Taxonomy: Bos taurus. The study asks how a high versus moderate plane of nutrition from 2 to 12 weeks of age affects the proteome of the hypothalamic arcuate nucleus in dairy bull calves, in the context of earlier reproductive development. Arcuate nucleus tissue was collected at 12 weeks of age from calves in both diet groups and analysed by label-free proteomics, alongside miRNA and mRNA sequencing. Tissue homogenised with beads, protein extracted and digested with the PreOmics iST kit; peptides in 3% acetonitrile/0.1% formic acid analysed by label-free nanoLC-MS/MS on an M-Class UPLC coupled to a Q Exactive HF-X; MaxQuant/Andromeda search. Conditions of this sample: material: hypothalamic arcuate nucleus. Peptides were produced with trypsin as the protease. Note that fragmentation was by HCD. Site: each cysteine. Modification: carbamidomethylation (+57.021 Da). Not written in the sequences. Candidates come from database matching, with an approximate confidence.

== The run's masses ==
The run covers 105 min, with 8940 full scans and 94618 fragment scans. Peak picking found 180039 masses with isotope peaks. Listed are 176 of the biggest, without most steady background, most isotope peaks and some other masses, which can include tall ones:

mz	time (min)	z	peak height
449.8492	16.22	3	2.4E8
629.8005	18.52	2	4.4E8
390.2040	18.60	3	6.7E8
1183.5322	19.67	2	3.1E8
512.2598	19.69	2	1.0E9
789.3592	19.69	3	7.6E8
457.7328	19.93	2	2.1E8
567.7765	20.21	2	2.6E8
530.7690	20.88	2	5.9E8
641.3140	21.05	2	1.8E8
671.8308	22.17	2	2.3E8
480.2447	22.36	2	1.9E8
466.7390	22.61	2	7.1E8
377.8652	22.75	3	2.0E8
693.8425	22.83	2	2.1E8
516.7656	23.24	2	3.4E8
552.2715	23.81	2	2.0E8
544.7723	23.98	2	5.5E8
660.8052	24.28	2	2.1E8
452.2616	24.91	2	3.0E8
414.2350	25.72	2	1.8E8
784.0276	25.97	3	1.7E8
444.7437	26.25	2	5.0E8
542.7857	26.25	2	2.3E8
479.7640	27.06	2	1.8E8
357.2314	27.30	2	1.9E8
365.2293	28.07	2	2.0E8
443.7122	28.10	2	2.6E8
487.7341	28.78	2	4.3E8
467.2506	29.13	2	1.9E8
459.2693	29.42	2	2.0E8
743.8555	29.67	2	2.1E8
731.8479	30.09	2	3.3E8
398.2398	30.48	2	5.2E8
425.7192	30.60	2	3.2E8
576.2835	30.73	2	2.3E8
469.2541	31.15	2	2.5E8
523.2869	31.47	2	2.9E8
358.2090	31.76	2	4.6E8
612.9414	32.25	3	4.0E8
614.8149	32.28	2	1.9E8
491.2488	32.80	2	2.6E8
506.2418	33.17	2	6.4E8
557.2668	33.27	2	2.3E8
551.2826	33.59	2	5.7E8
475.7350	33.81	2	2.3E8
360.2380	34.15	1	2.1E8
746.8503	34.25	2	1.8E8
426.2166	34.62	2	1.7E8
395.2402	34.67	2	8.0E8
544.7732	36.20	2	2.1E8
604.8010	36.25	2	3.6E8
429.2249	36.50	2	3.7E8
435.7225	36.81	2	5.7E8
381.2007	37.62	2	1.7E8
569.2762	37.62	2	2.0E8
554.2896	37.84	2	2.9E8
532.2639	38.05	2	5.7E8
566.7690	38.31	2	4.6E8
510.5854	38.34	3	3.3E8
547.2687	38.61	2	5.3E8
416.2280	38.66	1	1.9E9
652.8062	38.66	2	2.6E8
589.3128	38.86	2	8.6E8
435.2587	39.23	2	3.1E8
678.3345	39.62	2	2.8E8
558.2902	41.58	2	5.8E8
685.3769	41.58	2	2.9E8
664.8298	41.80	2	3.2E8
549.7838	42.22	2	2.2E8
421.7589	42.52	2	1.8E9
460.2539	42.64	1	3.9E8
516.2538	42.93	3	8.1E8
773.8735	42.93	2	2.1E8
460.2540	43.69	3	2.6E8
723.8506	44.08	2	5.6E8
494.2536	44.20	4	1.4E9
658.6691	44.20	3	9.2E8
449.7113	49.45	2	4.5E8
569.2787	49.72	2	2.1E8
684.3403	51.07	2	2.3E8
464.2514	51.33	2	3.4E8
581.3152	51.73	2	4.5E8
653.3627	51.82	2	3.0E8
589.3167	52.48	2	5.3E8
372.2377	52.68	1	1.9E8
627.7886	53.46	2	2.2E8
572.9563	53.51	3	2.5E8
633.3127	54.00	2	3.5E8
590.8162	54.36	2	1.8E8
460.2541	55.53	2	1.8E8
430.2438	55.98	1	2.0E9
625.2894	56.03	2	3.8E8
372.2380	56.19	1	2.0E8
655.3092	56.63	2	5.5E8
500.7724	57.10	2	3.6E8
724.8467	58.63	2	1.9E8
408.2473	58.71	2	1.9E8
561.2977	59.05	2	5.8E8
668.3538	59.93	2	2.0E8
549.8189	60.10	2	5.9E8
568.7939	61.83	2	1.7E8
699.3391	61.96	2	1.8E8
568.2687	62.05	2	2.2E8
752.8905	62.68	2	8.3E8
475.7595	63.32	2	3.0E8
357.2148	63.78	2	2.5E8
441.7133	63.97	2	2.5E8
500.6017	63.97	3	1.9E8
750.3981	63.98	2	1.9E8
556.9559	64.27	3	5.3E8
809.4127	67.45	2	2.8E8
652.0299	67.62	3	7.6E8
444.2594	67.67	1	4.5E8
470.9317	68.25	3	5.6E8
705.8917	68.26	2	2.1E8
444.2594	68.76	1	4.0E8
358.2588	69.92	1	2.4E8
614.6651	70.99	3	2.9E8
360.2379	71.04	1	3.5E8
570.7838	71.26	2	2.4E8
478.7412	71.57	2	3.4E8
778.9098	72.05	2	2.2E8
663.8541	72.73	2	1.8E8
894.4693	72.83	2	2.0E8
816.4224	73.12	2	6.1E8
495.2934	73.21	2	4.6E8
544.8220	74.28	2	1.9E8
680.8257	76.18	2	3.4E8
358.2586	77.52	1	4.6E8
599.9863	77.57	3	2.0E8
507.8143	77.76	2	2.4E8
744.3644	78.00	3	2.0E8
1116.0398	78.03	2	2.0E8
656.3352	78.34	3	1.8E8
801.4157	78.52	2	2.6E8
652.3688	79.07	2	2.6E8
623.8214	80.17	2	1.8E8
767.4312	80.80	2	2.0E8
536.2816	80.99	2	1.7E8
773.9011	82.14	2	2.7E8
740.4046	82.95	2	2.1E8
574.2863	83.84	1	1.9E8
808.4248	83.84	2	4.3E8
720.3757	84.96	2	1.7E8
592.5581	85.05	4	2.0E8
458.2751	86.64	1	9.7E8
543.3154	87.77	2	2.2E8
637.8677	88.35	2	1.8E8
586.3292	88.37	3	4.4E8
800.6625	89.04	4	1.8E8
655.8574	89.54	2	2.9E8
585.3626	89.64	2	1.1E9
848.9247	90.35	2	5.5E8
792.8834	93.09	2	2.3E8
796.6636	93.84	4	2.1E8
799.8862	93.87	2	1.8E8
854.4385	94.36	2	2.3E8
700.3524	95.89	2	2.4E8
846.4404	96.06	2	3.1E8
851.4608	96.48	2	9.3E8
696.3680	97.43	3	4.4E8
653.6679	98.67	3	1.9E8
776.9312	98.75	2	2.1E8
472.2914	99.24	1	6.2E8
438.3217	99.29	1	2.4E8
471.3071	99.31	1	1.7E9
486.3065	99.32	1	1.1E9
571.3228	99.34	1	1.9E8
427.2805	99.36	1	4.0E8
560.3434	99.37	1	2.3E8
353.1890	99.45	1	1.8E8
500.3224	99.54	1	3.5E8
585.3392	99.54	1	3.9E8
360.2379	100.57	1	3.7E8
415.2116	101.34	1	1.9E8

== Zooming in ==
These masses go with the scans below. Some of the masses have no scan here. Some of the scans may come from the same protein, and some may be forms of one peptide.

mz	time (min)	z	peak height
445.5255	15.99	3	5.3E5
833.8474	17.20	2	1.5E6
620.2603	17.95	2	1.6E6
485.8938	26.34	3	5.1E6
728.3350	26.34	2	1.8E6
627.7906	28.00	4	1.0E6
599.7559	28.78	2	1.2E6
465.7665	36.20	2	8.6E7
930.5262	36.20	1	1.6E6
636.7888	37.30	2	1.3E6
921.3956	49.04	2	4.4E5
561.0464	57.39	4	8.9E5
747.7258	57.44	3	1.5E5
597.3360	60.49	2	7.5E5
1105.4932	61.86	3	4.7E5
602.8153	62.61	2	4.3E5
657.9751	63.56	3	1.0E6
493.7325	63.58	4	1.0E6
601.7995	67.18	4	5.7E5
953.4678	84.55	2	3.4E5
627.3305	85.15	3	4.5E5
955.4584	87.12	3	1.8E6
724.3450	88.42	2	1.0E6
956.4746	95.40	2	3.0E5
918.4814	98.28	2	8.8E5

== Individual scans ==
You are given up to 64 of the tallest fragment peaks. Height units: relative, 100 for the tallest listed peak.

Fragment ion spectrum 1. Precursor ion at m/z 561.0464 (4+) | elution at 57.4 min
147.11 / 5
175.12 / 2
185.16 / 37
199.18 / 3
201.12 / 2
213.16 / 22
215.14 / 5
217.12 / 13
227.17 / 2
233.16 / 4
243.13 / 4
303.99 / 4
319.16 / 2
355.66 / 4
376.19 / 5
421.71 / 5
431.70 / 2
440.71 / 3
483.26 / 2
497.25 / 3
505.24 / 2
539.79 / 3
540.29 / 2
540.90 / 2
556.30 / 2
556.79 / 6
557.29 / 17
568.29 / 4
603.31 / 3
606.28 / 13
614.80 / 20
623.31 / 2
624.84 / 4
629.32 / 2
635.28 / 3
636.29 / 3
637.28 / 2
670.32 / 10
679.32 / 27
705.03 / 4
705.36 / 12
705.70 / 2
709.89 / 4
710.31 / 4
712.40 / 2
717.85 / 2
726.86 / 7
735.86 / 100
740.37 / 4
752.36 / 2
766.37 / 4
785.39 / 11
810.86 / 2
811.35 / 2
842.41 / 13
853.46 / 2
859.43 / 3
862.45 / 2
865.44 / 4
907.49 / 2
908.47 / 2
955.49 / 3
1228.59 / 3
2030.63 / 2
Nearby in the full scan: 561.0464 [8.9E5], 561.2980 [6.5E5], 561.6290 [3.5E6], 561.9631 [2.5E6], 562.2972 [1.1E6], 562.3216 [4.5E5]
Assignment: KGEEEHLGILGPQLHANVGDK
Confidence: 0.90
Protein: ferroxidase (CP, A0A3Q1NJB1)
Peak assignments: y1 = 147.11, y3 = 319.16, b6++ = 355.66, b8-H2O++ = 431.70, b8++ = 440.71, b9++ = 497.25, y10++ = 539.79, parent-NH3++++ = 556.79, y11++ = 568.29, y6 = 603.31, y12++ = 624.84, y20+++ = 705.03, y14++ = 709.89, b6 = 710.31, y7 = 740.37, y8 = 853.46, y18-NH3++ = 955.49

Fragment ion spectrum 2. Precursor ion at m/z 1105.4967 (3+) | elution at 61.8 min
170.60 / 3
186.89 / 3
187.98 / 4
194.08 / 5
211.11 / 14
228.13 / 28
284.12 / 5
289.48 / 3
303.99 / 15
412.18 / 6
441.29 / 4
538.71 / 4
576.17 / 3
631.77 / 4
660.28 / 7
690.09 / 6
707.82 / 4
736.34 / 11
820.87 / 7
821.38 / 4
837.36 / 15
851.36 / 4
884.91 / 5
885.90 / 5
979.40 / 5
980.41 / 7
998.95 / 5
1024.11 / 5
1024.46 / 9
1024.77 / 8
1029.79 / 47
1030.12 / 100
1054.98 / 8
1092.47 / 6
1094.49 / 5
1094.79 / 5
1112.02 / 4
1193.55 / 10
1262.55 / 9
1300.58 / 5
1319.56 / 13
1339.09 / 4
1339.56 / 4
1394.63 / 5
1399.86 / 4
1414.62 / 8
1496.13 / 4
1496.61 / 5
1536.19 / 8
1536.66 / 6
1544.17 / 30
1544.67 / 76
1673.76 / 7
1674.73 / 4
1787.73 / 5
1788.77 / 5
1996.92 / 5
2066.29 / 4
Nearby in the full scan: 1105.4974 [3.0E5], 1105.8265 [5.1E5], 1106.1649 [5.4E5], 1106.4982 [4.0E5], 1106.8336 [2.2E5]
Assignment: VQPGEQCMYILHANPEQGPGQEDSNCVTR
Confidence: 0.90
Protein: ferroxidase (CP, A0A3Q1NJB1)
Peak assignments: b2-NH3 = 211.11, b2 = 228.13, int. PGE = 284.12, int. QPGE = 412.18, y11++ = 631.77, y12++ = 660.28, y6 = 736.34, b14++ = 821.38, y15++ = 837.36, y7 = 851.36, y8 = 980.41, y27+++ = 1029.79, y27+++ M+1 = 1030.12, y19++ = 1054.98, y11 = 1262.55, y12 = 1319.56, y27++ = 1544.17, y27++ M+1 = 1544.67, y16 = 1787.73

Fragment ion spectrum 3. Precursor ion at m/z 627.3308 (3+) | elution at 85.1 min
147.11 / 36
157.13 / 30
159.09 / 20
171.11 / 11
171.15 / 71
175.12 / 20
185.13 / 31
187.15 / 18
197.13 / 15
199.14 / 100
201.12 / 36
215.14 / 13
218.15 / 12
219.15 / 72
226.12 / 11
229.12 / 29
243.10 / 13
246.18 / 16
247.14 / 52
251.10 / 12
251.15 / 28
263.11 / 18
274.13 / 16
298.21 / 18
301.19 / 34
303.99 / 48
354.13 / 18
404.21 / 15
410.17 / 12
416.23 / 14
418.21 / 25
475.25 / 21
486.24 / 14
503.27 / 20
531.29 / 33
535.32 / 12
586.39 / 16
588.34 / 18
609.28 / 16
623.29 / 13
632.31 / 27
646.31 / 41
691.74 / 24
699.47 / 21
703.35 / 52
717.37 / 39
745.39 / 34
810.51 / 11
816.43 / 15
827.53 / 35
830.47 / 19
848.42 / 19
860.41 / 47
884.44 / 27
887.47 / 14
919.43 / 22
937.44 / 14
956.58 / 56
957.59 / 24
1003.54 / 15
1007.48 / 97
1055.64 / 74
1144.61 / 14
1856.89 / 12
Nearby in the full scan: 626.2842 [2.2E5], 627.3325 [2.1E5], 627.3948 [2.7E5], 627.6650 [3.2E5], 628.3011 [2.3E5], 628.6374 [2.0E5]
Assignment: LAEGDHINSLLEIADAAK
Confidence: 0.99
Protein: A-kinase anchoring protein 7 (AKAP7, A0ABI0NW99)
Peak assignments: y1 = 147.11, a2 = 157.13, b2 = 185.13, y2-NH3 = 201.12, y2 = 218.15, y4 = 404.21, y5 = 475.25, y6 = 588.34, b6 = 623.29, y7 = 717.37, y8 = 830.47, y16++ = 848.42, b9-H2O = 919.43, b9 = 937.44, y11 = 1144.61
Further peaks fit a co-eluting peptide: VFFDVDIGGER (2+), giving y1 = 175.12, b2 = 247.14, y4 = 418.21, y5 = 531.29, y6 = 646.31, y7 = 745.39, y8 = 860.41, y9 = 1007.48

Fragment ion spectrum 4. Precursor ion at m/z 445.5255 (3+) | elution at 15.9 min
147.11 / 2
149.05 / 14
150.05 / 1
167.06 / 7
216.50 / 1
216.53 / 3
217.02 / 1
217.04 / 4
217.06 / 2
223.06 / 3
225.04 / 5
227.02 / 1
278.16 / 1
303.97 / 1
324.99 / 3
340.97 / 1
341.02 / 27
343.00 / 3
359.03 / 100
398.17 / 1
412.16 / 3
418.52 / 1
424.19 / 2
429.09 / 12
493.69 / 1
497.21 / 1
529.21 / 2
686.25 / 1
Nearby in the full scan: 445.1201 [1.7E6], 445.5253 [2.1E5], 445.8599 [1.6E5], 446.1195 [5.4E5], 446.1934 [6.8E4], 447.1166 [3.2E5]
Assignment: HM[+15.9949]ETGNHYAMK
Confidence: 0.90
Protein: cAMP-dependent protein kinase catalytic subunit alpha (PRKACA, P00517)
Peak assignments: y1 = 147.11, y2 = 278.16, b7++ = 412.16, parent-CH4SO+++ = 424.19, b8++ = 493.69, b9++ = 529.21, b6 = 686.25

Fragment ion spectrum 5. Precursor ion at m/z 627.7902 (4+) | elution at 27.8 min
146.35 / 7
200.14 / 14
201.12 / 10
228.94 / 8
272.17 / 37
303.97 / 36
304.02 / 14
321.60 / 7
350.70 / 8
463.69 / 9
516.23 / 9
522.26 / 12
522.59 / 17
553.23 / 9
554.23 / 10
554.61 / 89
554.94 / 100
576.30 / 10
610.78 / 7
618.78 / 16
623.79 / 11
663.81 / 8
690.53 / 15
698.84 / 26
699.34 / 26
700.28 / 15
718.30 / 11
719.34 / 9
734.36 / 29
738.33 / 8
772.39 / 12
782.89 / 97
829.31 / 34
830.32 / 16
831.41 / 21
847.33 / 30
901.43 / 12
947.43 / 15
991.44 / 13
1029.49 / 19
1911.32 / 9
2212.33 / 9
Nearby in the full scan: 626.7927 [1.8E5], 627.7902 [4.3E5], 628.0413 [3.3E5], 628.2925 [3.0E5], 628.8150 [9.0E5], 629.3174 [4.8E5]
Assignment: ESDKEEEPPAASSHGQEWRPGGK
Confidence: 0.90
Protein: Seipin (BSCL2, A0A3Q1NNA0)
Peak assignments: y6++ = 350.70, b8-H2O++ = 463.69, int. KEEE = 516.23, y15+++ = 522.26, y15+++ M+1 = 522.59, y16+++ = 554.61, y16+++ M+1 = 554.94, y10++ = 576.30, y13++ = 698.84, y13++ M+1 = 699.34, b6-H2O = 700.28, b6 = 718.30, y14++ = 734.36, y15++ = 782.89, b7-H2O = 829.31, y16++ = 831.41, b7 = 847.33

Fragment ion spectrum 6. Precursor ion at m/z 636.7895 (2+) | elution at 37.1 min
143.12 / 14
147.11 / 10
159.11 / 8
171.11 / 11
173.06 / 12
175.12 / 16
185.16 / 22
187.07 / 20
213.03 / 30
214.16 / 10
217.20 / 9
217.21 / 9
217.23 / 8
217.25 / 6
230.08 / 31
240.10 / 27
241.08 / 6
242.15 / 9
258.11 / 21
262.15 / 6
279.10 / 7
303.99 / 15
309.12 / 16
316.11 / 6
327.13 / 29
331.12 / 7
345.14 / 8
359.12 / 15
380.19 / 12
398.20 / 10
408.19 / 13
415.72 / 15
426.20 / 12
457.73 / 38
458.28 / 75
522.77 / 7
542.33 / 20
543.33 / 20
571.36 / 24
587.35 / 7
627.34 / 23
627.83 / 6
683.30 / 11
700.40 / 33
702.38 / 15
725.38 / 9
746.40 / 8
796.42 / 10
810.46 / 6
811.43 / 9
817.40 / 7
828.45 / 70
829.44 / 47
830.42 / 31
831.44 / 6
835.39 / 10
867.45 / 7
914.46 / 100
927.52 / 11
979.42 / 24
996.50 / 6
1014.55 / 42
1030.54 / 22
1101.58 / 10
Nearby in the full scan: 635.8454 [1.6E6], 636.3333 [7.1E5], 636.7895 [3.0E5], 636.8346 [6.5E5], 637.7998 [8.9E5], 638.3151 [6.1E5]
Assignment: N[+0.9840]GGEPDDAELVR
Confidence: 0.98
Protein: A-kinase anchoring protein 7 (AKAP7, A0ABI0NW99)
Peak assignments: b2 = 173.06, y1 = 175.12, b3 = 230.08, int. DAE = 316.11, a4 = 331.12, b4 = 359.12, y8++ = 457.73, y5 = 587.35, y6 = 702.38, y7 = 817.40, y8 = 914.46

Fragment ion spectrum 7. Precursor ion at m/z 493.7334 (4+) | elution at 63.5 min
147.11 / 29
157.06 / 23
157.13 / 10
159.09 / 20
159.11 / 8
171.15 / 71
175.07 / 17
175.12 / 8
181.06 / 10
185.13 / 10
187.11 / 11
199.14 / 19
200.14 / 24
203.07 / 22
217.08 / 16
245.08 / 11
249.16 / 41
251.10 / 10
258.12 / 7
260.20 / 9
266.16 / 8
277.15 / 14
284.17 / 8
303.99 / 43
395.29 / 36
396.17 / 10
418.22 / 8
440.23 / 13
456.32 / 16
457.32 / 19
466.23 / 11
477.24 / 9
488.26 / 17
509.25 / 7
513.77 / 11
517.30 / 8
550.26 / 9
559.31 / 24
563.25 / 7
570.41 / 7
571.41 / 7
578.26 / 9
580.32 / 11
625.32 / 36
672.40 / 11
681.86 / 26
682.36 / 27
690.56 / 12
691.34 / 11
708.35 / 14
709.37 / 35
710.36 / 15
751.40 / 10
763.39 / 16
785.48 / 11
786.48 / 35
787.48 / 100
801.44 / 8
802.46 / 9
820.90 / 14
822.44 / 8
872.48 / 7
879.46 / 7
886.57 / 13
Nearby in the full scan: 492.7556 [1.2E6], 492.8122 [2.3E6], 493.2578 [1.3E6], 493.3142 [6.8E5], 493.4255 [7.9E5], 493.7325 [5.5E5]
Assignment: SDEDYLYREELAGFHK
Confidence: 0.99
Protein: NADPH--cytochrome P450 reductase (POR, Q3SYT8)
Peak assignments: y1 = 147.11, a2 = 175.07, b2 = 203.07, y2-H2O = 266.16, y2 = 284.17, y4 = 488.26, y5 = 559.31, int. YREE = 578.26, y10++ = 625.32, y6 = 672.40, y11++ = 681.86, y11++ M+1 = 682.36, y12++ = 763.39, y7 = 801.44, y13++ = 820.90

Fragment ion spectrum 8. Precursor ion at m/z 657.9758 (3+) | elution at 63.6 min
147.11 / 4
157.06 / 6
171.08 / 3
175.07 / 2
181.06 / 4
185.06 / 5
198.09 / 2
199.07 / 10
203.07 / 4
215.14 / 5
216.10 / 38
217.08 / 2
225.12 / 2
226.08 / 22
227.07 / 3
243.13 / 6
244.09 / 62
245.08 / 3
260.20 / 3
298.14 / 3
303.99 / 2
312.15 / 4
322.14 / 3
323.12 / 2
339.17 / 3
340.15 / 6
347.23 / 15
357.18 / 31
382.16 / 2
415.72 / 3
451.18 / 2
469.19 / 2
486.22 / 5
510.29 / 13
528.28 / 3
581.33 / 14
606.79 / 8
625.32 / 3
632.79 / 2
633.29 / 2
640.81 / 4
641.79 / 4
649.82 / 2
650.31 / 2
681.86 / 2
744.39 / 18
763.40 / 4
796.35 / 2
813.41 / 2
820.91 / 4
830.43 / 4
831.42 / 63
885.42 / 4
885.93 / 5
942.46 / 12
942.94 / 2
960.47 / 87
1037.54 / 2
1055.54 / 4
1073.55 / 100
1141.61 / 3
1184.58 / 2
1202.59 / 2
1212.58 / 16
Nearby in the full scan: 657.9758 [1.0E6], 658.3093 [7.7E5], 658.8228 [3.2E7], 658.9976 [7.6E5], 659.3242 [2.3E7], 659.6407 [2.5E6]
Same neutral mass as scan 7, at another charge and at about the same time. The peaks in common include scan 7's b2, y1, y10++, y11++, y12++ and y13++.
Assignment: SDEDYLYREELAGFHK
Confidence: 0.90
Protein: NADPH--cytochrome P450 reductase (POR, Q3SYT8)
Peak assignments: y1 = 147.11, a2 = 175.07, b2-H2O = 185.06, b2 = 203.07, y10++ = 625.32, y11++ = 681.86, y12++ = 763.40, y13++ = 820.91, y14++ = 885.42, y14++ M+1 = 885.93, y15++ = 942.94

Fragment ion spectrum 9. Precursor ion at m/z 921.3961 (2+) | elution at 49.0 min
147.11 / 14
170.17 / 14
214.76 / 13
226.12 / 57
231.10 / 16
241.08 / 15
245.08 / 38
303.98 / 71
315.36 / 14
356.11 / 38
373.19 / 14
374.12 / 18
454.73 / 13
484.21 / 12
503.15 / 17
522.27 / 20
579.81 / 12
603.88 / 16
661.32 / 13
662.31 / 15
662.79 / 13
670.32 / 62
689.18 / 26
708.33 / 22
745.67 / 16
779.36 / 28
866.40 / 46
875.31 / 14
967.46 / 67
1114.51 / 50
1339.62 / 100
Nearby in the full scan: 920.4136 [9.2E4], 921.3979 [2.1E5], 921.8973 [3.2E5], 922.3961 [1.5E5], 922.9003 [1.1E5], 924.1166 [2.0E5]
Assignment: EEDEPQFTSAGENFNK
Confidence: 0.99
Protein: Cytosol aminopeptidase (LAP3, P00727)
Peak assignments: y1 = 147.11, int. PQ = 226.12, a2 = 231.10, b2-H2O = 241.08, int. ED = 245.08, b3-H2O = 356.11, int. PQF = 373.19, b3 = 374.12, b4 = 503.15, y4 = 522.27, y12-H2O++ = 661.32, y12++ = 670.32, y6 = 708.33, y7 = 779.36, y8 = 866.40, y9 = 967.46, y10 = 1114.51, y12 = 1339.62

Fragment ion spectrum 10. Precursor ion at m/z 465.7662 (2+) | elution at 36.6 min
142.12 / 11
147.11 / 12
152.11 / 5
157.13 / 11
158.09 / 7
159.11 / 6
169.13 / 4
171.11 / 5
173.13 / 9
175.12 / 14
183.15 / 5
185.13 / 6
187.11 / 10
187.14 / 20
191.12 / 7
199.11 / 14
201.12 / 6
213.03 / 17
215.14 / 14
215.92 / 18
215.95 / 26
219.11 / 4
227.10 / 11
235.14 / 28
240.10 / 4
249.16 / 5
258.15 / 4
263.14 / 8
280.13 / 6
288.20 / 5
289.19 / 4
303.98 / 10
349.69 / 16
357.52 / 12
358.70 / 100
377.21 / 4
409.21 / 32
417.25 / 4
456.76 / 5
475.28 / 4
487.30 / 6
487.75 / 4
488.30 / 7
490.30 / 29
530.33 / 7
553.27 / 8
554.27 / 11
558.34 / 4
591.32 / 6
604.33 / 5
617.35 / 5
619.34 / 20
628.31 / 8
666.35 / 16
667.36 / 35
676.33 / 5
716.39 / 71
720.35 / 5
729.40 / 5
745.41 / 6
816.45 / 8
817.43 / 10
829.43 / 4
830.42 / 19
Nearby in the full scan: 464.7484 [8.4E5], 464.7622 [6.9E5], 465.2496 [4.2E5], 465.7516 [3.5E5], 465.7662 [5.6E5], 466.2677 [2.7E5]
Assignment: LTPETLTR
Confidence: 0.98
Protein: Serpin A3-1 (SERPINA3-1, Q9TTE1) (or a close relative)
Peak assignments: y1-NH3 = 158.09, y1 = 175.12, a2 = 187.14, b2 = 215.14, y6-H2O++ = 349.69, y6++ = 358.70, parent-H2O++ = 456.76, y4 = 490.30, y5 = 619.34, y6 = 716.39

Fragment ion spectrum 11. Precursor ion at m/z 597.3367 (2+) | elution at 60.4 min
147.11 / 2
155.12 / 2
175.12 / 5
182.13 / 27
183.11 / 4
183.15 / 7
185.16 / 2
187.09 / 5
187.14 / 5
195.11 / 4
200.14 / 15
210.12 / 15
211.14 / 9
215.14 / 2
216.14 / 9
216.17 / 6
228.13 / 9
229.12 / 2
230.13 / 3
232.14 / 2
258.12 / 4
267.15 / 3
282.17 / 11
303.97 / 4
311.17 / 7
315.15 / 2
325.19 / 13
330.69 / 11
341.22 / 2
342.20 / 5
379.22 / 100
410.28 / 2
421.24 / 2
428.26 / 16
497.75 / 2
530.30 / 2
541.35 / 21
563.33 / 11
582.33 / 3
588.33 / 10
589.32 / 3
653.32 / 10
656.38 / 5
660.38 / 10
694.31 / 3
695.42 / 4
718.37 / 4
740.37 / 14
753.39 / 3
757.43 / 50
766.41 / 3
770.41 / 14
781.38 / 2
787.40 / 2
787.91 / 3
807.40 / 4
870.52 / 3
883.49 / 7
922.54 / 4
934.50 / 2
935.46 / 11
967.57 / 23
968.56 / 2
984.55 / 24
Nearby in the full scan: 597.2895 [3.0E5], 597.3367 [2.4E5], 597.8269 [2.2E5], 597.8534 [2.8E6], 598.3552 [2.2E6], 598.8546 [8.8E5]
Assignment: QVT[-18.0106]INDLPVGR
Confidence: 0.45
Could also be: none of these, probability 0.55
Protein: Peroxiredoxin-2 (PRDX2, Q9BGI3), if the peptide is right
Peak assignments: y1 = 175.12, a2 = 200.14, b2-H2O = 210.12, b2 = 228.13, y2 = 232.14, b3 = 311.17, y4 = 428.26, y5 = 541.35, parent-H2O++ = 588.33, b6 = 653.32, y6 = 656.38, y7-NH3 = 753.39, b7 = 766.41, y7 = 770.41, y8 = 883.49

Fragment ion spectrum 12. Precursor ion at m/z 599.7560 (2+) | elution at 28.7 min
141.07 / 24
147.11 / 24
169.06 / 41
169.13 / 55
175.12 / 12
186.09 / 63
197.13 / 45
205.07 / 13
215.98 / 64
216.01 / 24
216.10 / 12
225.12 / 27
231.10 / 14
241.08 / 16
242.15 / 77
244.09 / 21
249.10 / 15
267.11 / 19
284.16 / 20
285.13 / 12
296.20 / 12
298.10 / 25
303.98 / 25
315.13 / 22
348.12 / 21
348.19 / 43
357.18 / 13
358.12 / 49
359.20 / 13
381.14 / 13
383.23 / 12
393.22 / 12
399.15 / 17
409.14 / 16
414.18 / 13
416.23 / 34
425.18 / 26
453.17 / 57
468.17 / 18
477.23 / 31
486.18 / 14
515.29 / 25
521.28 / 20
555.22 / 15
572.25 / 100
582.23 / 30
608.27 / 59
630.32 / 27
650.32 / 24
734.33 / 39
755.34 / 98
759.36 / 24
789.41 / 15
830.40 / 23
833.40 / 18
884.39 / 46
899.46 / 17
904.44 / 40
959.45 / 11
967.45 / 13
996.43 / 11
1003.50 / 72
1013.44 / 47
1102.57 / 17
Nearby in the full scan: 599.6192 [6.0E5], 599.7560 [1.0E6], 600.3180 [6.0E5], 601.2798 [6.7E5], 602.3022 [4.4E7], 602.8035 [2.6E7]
Assignment: ANEEFMESNK
Confidence: 0.99
Protein: ferroxidase (CP, A0A3Q1NJB1)
Peak assignments: y1 = 147.11, b2-NH3 = 169.06, b2 = 186.09, b3-NH3 = 298.10, b3 = 315.13, y3 = 348.19, y4 = 477.23, y5 = 608.27, y6 = 755.34, y7 = 884.39, y8 = 1013.44

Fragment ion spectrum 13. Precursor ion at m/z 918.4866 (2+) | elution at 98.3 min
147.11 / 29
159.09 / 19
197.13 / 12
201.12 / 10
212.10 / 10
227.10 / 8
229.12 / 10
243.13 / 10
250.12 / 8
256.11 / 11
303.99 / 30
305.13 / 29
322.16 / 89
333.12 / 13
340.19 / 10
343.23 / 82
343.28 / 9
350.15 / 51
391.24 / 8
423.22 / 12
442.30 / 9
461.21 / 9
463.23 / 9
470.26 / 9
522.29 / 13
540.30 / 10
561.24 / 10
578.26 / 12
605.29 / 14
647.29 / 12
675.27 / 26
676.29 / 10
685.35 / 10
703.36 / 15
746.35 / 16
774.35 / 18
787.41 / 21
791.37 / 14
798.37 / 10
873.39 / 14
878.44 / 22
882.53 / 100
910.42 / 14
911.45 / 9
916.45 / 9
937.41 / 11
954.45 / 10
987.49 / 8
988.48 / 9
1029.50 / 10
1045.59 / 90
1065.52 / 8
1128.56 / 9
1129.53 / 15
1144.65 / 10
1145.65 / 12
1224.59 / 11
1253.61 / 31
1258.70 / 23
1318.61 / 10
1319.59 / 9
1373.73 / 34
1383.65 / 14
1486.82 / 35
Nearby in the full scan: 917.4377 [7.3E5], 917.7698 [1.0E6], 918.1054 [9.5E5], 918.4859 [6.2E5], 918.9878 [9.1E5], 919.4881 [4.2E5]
Assignment: WYLDNVYPELTVPVK
Confidence: 0.99
Protein: Polypeptide N-acetylgalactosaminyltransferase (GALNT16, A6QLD9)
Peak assignments: y1 = 147.11, W immonium = 159.09, int. VP = 197.13, int. TV = 201.12, int. PE = 227.10, int. LD = 229.12, int. EL = 243.13, a2 = 322.16, int. PEL = 340.19, y3 = 343.23, b2 = 350.15, y4 = 442.30, b3 = 463.23, int. PELTV = 540.30, b4 = 578.26, b5-NH3 = 675.27, b6-NH3 = 774.35, b6 = 791.37, y8 = 882.53, b7-NH3 = 937.41, y9 = 1045.59, y10 = 1144.65, y10 M+1 = 1145.65, y11 = 1258.70, y12 = 1373.73, y13 = 1486.82

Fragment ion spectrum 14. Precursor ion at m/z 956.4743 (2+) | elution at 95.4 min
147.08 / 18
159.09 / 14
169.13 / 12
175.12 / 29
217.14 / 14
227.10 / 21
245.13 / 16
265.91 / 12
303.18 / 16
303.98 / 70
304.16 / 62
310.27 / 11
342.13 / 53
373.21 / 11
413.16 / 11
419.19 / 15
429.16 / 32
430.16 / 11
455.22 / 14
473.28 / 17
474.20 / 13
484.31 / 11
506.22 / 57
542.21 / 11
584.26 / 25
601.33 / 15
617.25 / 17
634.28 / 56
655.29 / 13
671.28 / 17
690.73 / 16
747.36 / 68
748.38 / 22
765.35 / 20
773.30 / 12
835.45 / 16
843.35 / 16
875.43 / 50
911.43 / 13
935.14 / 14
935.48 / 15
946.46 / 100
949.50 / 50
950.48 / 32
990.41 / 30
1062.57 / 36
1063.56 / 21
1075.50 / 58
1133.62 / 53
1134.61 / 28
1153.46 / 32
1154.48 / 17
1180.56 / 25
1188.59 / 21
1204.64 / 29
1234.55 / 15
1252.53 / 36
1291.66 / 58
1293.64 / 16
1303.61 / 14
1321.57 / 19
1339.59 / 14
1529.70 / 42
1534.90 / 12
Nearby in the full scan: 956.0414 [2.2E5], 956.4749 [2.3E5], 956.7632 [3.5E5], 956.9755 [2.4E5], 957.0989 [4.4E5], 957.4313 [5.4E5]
Assignment: LMNDFSAALNSFQAVQR
Confidence: 0.99
Protein: Syntaxin-12 (STX12, A7MAZ2)
Peak assignments: y1 = 175.12, a2 = 217.14, b2 = 245.13, y2 = 303.18, y4 = 473.28, b4 = 474.20, y5 = 601.33, y7 = 835.45, y8 = 949.50, y9 = 1062.57, y10 = 1133.62, y11 = 1204.64, y12 = 1291.66

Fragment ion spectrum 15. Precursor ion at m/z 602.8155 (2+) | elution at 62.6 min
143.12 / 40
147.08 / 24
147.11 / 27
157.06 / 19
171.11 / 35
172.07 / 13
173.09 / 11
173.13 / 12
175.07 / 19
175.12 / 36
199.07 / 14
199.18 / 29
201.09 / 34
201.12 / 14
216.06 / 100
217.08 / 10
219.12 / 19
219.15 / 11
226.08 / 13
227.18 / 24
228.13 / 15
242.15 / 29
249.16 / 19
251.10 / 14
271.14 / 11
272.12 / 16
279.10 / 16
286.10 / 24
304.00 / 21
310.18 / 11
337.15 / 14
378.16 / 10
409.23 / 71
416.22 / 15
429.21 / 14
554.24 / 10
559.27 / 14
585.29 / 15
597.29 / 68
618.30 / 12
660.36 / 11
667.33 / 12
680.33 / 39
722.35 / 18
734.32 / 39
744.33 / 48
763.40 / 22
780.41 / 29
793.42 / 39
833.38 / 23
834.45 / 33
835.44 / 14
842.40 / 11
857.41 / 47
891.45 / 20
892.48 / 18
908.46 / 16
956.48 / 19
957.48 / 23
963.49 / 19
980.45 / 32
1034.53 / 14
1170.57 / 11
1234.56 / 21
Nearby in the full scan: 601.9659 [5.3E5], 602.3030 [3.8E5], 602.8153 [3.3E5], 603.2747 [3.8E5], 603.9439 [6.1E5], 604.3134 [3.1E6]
Assignment: GLAEALQM[+15.9949]EVK
Confidence: 0.55
Could also be: none of these, probability 0.45
Protein: 3-ketodihydrosphingosine reductase (KDSR, Q2KIJ5), if the peptide is right
Peak assignments: a2 = 143.12, y1 = 147.11, b2 = 171.11, b3 = 242.15, y6 = 763.40, y7 = 834.45, y8 = 963.49, y9 = 1034.53

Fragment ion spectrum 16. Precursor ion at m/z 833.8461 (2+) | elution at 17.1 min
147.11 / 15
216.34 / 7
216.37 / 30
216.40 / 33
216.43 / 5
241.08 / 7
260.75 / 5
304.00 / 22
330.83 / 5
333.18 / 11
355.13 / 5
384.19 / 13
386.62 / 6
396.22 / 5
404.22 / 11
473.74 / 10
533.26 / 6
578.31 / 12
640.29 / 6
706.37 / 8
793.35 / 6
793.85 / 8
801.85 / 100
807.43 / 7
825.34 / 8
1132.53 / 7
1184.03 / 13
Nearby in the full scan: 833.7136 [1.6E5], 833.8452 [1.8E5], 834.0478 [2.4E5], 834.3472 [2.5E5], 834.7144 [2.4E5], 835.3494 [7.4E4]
Assignment: [+42.0106]-SEEM[+15.9949]ADQREEAGEK
Confidence: 0.99
Protein: Seipin (BSCL2, A0A3Q1NNA0)
Peak assignments: y1 = 147.11, b2-H2O = 241.08, y3 = 333.18, y4 = 404.22, y8++ = 473.74, y5 = 533.26, y11++ = 640.29, parent-CH4SO++ = 801.85, parent-NH3++ = 825.34, y10 = 1132.53

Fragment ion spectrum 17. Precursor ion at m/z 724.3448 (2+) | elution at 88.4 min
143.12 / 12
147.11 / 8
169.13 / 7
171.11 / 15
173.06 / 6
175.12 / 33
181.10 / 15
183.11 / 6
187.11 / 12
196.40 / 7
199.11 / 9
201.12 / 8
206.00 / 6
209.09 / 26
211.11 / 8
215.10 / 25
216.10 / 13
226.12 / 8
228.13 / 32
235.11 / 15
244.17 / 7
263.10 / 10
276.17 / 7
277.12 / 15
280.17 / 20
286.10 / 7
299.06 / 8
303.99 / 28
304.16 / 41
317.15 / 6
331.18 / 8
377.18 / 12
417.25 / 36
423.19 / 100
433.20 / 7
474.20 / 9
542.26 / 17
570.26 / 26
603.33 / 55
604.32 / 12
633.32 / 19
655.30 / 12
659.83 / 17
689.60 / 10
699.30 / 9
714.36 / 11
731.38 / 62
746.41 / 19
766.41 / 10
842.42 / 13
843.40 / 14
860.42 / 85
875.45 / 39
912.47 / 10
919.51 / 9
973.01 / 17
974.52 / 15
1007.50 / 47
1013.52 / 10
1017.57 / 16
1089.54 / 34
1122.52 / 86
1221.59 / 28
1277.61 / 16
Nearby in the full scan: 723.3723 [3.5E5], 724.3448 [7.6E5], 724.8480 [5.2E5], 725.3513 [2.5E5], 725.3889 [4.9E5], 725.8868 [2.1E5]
Assignment: EPVDFEQWIER
Confidence: 0.99
Protein: Intraflagellar transport protein 25 homolog (IFT25, A0AAA9SSY3)
Peak assignments: y1 = 175.12, int. VD-CO = 187.11, a2 = 199.11, b2-H2O = 209.09, int. VD = 215.10, int. DF-CO = 235.11, int. DF = 263.10, int. FE = 277.12, y2 = 304.16, y3 = 417.25, b4-H2O = 423.19, b5-H2O = 570.26, y4 = 603.33, y10++ = 659.83, b6-H2O = 699.30, y5-NH3 = 714.36, y5 = 731.38, y6-H2O = 842.42, y6-NH3 = 843.40, y6 = 860.42, y7 = 1007.50, y8 = 1122.52, y9 = 1221.59
Further peaks fit a co-eluting peptide: VAGMDVELTVEER (2+), giving b2 = 171.11, b3 = 228.13, y3 = 433.20, b5 = 474.20, y5 = 633.32, y6 = 746.41, y7 = 875.45, y8 = 974.52, y9 = 1089.54, y11 = 1277.61

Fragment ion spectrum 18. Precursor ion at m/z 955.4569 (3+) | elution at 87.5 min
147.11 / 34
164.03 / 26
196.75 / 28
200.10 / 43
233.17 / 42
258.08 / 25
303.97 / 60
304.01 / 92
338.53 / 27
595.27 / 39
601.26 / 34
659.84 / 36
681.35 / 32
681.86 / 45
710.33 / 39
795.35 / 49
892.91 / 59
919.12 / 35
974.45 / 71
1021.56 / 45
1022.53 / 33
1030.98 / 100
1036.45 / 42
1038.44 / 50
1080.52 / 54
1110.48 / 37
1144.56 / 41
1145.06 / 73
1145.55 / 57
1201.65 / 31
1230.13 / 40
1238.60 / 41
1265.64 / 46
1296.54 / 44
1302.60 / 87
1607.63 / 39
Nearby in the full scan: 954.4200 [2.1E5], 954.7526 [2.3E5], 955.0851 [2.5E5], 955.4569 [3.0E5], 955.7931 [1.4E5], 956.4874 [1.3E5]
Assignment: FIEDAQVLYSSEAFPTNFRDSEAAR as its M+1 isotope
Confidence: 0.60
Could also be: none of these, probability 0.40
Protein: Serpin A3-1 (SERPINA3-1, Q9TTE1) (or a close relative), if the peptide is right
Peak assignments: a2 = 233.17, y16++ = 892.91, y17++ = 974.45, y18++ = 1030.98, y19++ = 1080.52, y20++ = 1144.56, y20++ M+1 = 1145.06

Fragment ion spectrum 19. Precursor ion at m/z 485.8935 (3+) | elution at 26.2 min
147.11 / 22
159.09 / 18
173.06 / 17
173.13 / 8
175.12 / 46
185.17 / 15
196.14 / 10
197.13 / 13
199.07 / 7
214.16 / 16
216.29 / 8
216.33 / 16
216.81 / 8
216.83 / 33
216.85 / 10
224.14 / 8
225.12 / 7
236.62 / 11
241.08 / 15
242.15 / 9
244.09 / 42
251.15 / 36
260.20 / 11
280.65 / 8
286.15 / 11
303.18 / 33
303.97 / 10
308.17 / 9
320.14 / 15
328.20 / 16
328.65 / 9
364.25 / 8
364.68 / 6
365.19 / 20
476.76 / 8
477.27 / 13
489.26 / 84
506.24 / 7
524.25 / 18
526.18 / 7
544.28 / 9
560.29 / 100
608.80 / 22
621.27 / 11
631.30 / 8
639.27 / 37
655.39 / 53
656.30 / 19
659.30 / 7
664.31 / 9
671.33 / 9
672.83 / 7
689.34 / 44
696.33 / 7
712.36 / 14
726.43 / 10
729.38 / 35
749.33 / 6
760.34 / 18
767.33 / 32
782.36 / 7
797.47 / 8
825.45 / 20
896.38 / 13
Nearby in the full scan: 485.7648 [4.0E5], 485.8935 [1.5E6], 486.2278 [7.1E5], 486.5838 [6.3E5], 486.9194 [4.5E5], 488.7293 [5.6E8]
Assignment: LHGSEDQEAWQR
Confidence: 0.99
Protein: Cytosol aminopeptidase (LAP3, P00727)
Peak assignments: W immonium = 159.09, y1 = 175.12, y3-NH3++ = 236.62, int. DQ = 244.09, b2 = 251.15, y4++ = 280.65, y2-NH3 = 286.15, y2 = 303.18, b3 = 308.17, b6++ = 320.14, y3 = 489.26, b5-H2O = 506.24, b5 = 524.25, y4 = 560.29, b6-H2O = 621.27, b6 = 639.27, y5-H2O = 671.33, y5 = 689.34, b7-H2O = 749.33, b7 = 767.33, b8 = 896.38

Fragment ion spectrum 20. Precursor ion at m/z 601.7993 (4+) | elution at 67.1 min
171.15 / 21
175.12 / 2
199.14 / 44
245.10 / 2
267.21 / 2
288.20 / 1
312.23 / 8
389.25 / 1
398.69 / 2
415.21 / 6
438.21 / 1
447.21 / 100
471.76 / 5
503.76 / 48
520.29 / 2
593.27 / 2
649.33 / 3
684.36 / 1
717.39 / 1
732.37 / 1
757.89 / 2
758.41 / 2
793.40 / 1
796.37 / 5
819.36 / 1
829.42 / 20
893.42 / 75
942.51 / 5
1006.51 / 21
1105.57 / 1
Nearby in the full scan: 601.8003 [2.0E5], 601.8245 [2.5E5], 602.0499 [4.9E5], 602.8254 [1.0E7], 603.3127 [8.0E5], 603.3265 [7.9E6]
Assignment: GSDEVLFKVYCVDHTYTTIR as its M+1 isotope
Confidence: 0.70
Could also be: none of these, probability 0.30
Protein: Rap guanine nucleotide exchange factor 4 (RAPGEF4, A0AAA9SRG7), if the peptide is right
Peak assignments: y1 = 175.12, y2 = 288.20, y3 = 389.25, y8++ = 503.76, y14-NH3++ = 893.42, y8 = 1006.51, y9 = 1105.57

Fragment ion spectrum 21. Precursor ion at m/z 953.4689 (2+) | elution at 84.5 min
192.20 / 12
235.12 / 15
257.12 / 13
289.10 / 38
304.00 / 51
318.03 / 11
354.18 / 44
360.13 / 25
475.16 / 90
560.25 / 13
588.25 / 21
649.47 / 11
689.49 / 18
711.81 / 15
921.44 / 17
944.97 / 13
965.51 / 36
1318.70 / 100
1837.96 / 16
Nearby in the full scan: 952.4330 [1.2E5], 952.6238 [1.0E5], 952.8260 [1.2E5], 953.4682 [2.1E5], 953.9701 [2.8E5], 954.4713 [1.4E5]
Assignment: CQADIPAQQWQLLPHT
Confidence: 0.90
Protein: Polypeptide N-acetylgalactosaminyltransferase (GALNT16, A6QLD9)
Peak assignments: int. PH = 235.12, y2 = 257.12, b2 = 289.10, y3 = 354.18, b3 = 360.13, b4 = 475.16, a5 = 560.25, b5 = 588.25, y11 = 1318.70

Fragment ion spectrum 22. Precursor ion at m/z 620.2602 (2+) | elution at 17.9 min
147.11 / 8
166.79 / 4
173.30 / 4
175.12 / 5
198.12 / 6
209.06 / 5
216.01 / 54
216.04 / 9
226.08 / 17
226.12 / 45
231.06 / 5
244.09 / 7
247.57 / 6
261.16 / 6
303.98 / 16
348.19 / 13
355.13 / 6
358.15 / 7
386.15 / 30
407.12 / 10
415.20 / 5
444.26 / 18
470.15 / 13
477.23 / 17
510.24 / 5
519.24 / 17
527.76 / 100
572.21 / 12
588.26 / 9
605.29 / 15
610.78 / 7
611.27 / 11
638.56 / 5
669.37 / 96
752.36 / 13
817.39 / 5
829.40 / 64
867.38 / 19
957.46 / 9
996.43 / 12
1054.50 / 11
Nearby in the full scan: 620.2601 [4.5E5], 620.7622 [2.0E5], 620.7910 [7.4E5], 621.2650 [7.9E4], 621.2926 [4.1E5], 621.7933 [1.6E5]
Assignment: ENEDFQESNK
Confidence: 0.99
Protein: ferroxidase (CP, A0A3Q1NJB1)
Peak assignments: y1 = 147.11, b2-H2O = 226.08, b2 = 244.09, y2 = 261.16, y3 = 348.19, b3-H2O = 355.13, b4-H2O = 470.15, y4 = 477.23, y5-NH3 = 588.26, y5 = 605.29, y6 = 752.36, y7 = 867.38, y8 = 996.43

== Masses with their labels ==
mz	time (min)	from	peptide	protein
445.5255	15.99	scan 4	HM[+15.9949]ETGNHYAMK	PRKACA
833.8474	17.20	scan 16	[+42.0106]-SEEM[+15.9949]ADQREEAGEK	BSCL2
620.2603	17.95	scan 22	ENEDFQESNK	ferroxidase (A0A3Q1NJB1)
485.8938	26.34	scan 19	LHGSEDQEAWQR	LAP3
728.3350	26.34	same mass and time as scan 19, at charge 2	LHGSEDQEAWQR	LAP3
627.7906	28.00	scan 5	ESDKEEEPPAASSHGQEWRPGGK	BSCL2
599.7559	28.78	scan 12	ANEEFMESNK	ferroxidase (A0A3Q1NJB1)
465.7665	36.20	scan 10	LTPETLTR	SERPINA3-1 (or a close relative)
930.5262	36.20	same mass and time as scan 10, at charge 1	LTPETLTR	SERPINA3-1 (or a close relative)
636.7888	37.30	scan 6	N[+0.9840]GGEPDDAELVR	AKAP7
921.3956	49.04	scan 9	EEDEPQFTSAGENFNK	LAP3
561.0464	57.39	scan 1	KGEEEHLGILGPQLHANVGDK	ferroxidase (A0A3Q1NJB1)
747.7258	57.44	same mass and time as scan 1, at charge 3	KGEEEHLGILGPQLHANVGDK	ferroxidase (A0A3Q1NJB1)
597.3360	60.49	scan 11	QVT[-18.0106]INDLPVGR (only a guess)	PRDX2, if the peptide is right
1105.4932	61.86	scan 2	VQPGEQCMYILHANPEQGPGQEDSNCVTR	ferroxidase (A0A3Q1NJB1)
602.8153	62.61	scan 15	GLAEALQM[+15.9949]EVK (uncertain)	KDSR, if the peptide is right
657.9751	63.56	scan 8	SDEDYLYREELAGFHK	POR
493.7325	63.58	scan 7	SDEDYLYREELAGFHK	POR
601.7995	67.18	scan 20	GSDEVLFKVYCVDHTYTTIR as its M+1 isotope (uncertain)	RAPGEF4, if the peptide is right
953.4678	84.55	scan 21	CQADIPAQQWQLLPHT	GALNT16
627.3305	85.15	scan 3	LAEGDHINSLLEIADAAK	AKAP7
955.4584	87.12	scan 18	FIEDAQVLYSSEAFPTNFRDSEAAR as its M+1 isotope (uncertain)	SERPINA3-1 (or a close relative), if the peptide is right
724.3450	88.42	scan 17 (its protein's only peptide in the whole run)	EPVDFEQWIER	IFT25 (rests on one peptide)
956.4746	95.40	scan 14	LMNDFSAALNSFQAVQR	STX12
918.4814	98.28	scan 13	WYLDNVYPELTVPVK	GALNT16

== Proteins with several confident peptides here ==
- Scans 1, 2, 12 and 22: 4 peptides of ferroxidase (CP, A0A3Q1NJB1). These scans cover residues 149-177, 605-614, 794-814 and 943-952 of its 1060 residues.
- Scans 3 and 6: 2 peptides of A-kinase anchoring protein 7 (AKAP7, A0ABI0NW99). These scans cover residues 258-275 and 362-373 of its 422 residues.
- Scans 5 and 16: 2 peptides of Seipin (BSCL2, A0A3Q1NNA0). These scans cover residues 2-15 and 24-46 of its 413 residues.
- Scans 9 and 19: 2 peptides of Cytosol aminopeptidase (LAP3, P00727). These scans cover residues 46-61 and 177-188 of its 519 residues.
- Scans 13 and 21: 2 peptides of Polypeptide N-acetylgalactosaminyltransferase (GALNT16, A6QLD9). These scans cover residues 414-428 and 542-557 of its 557 residues.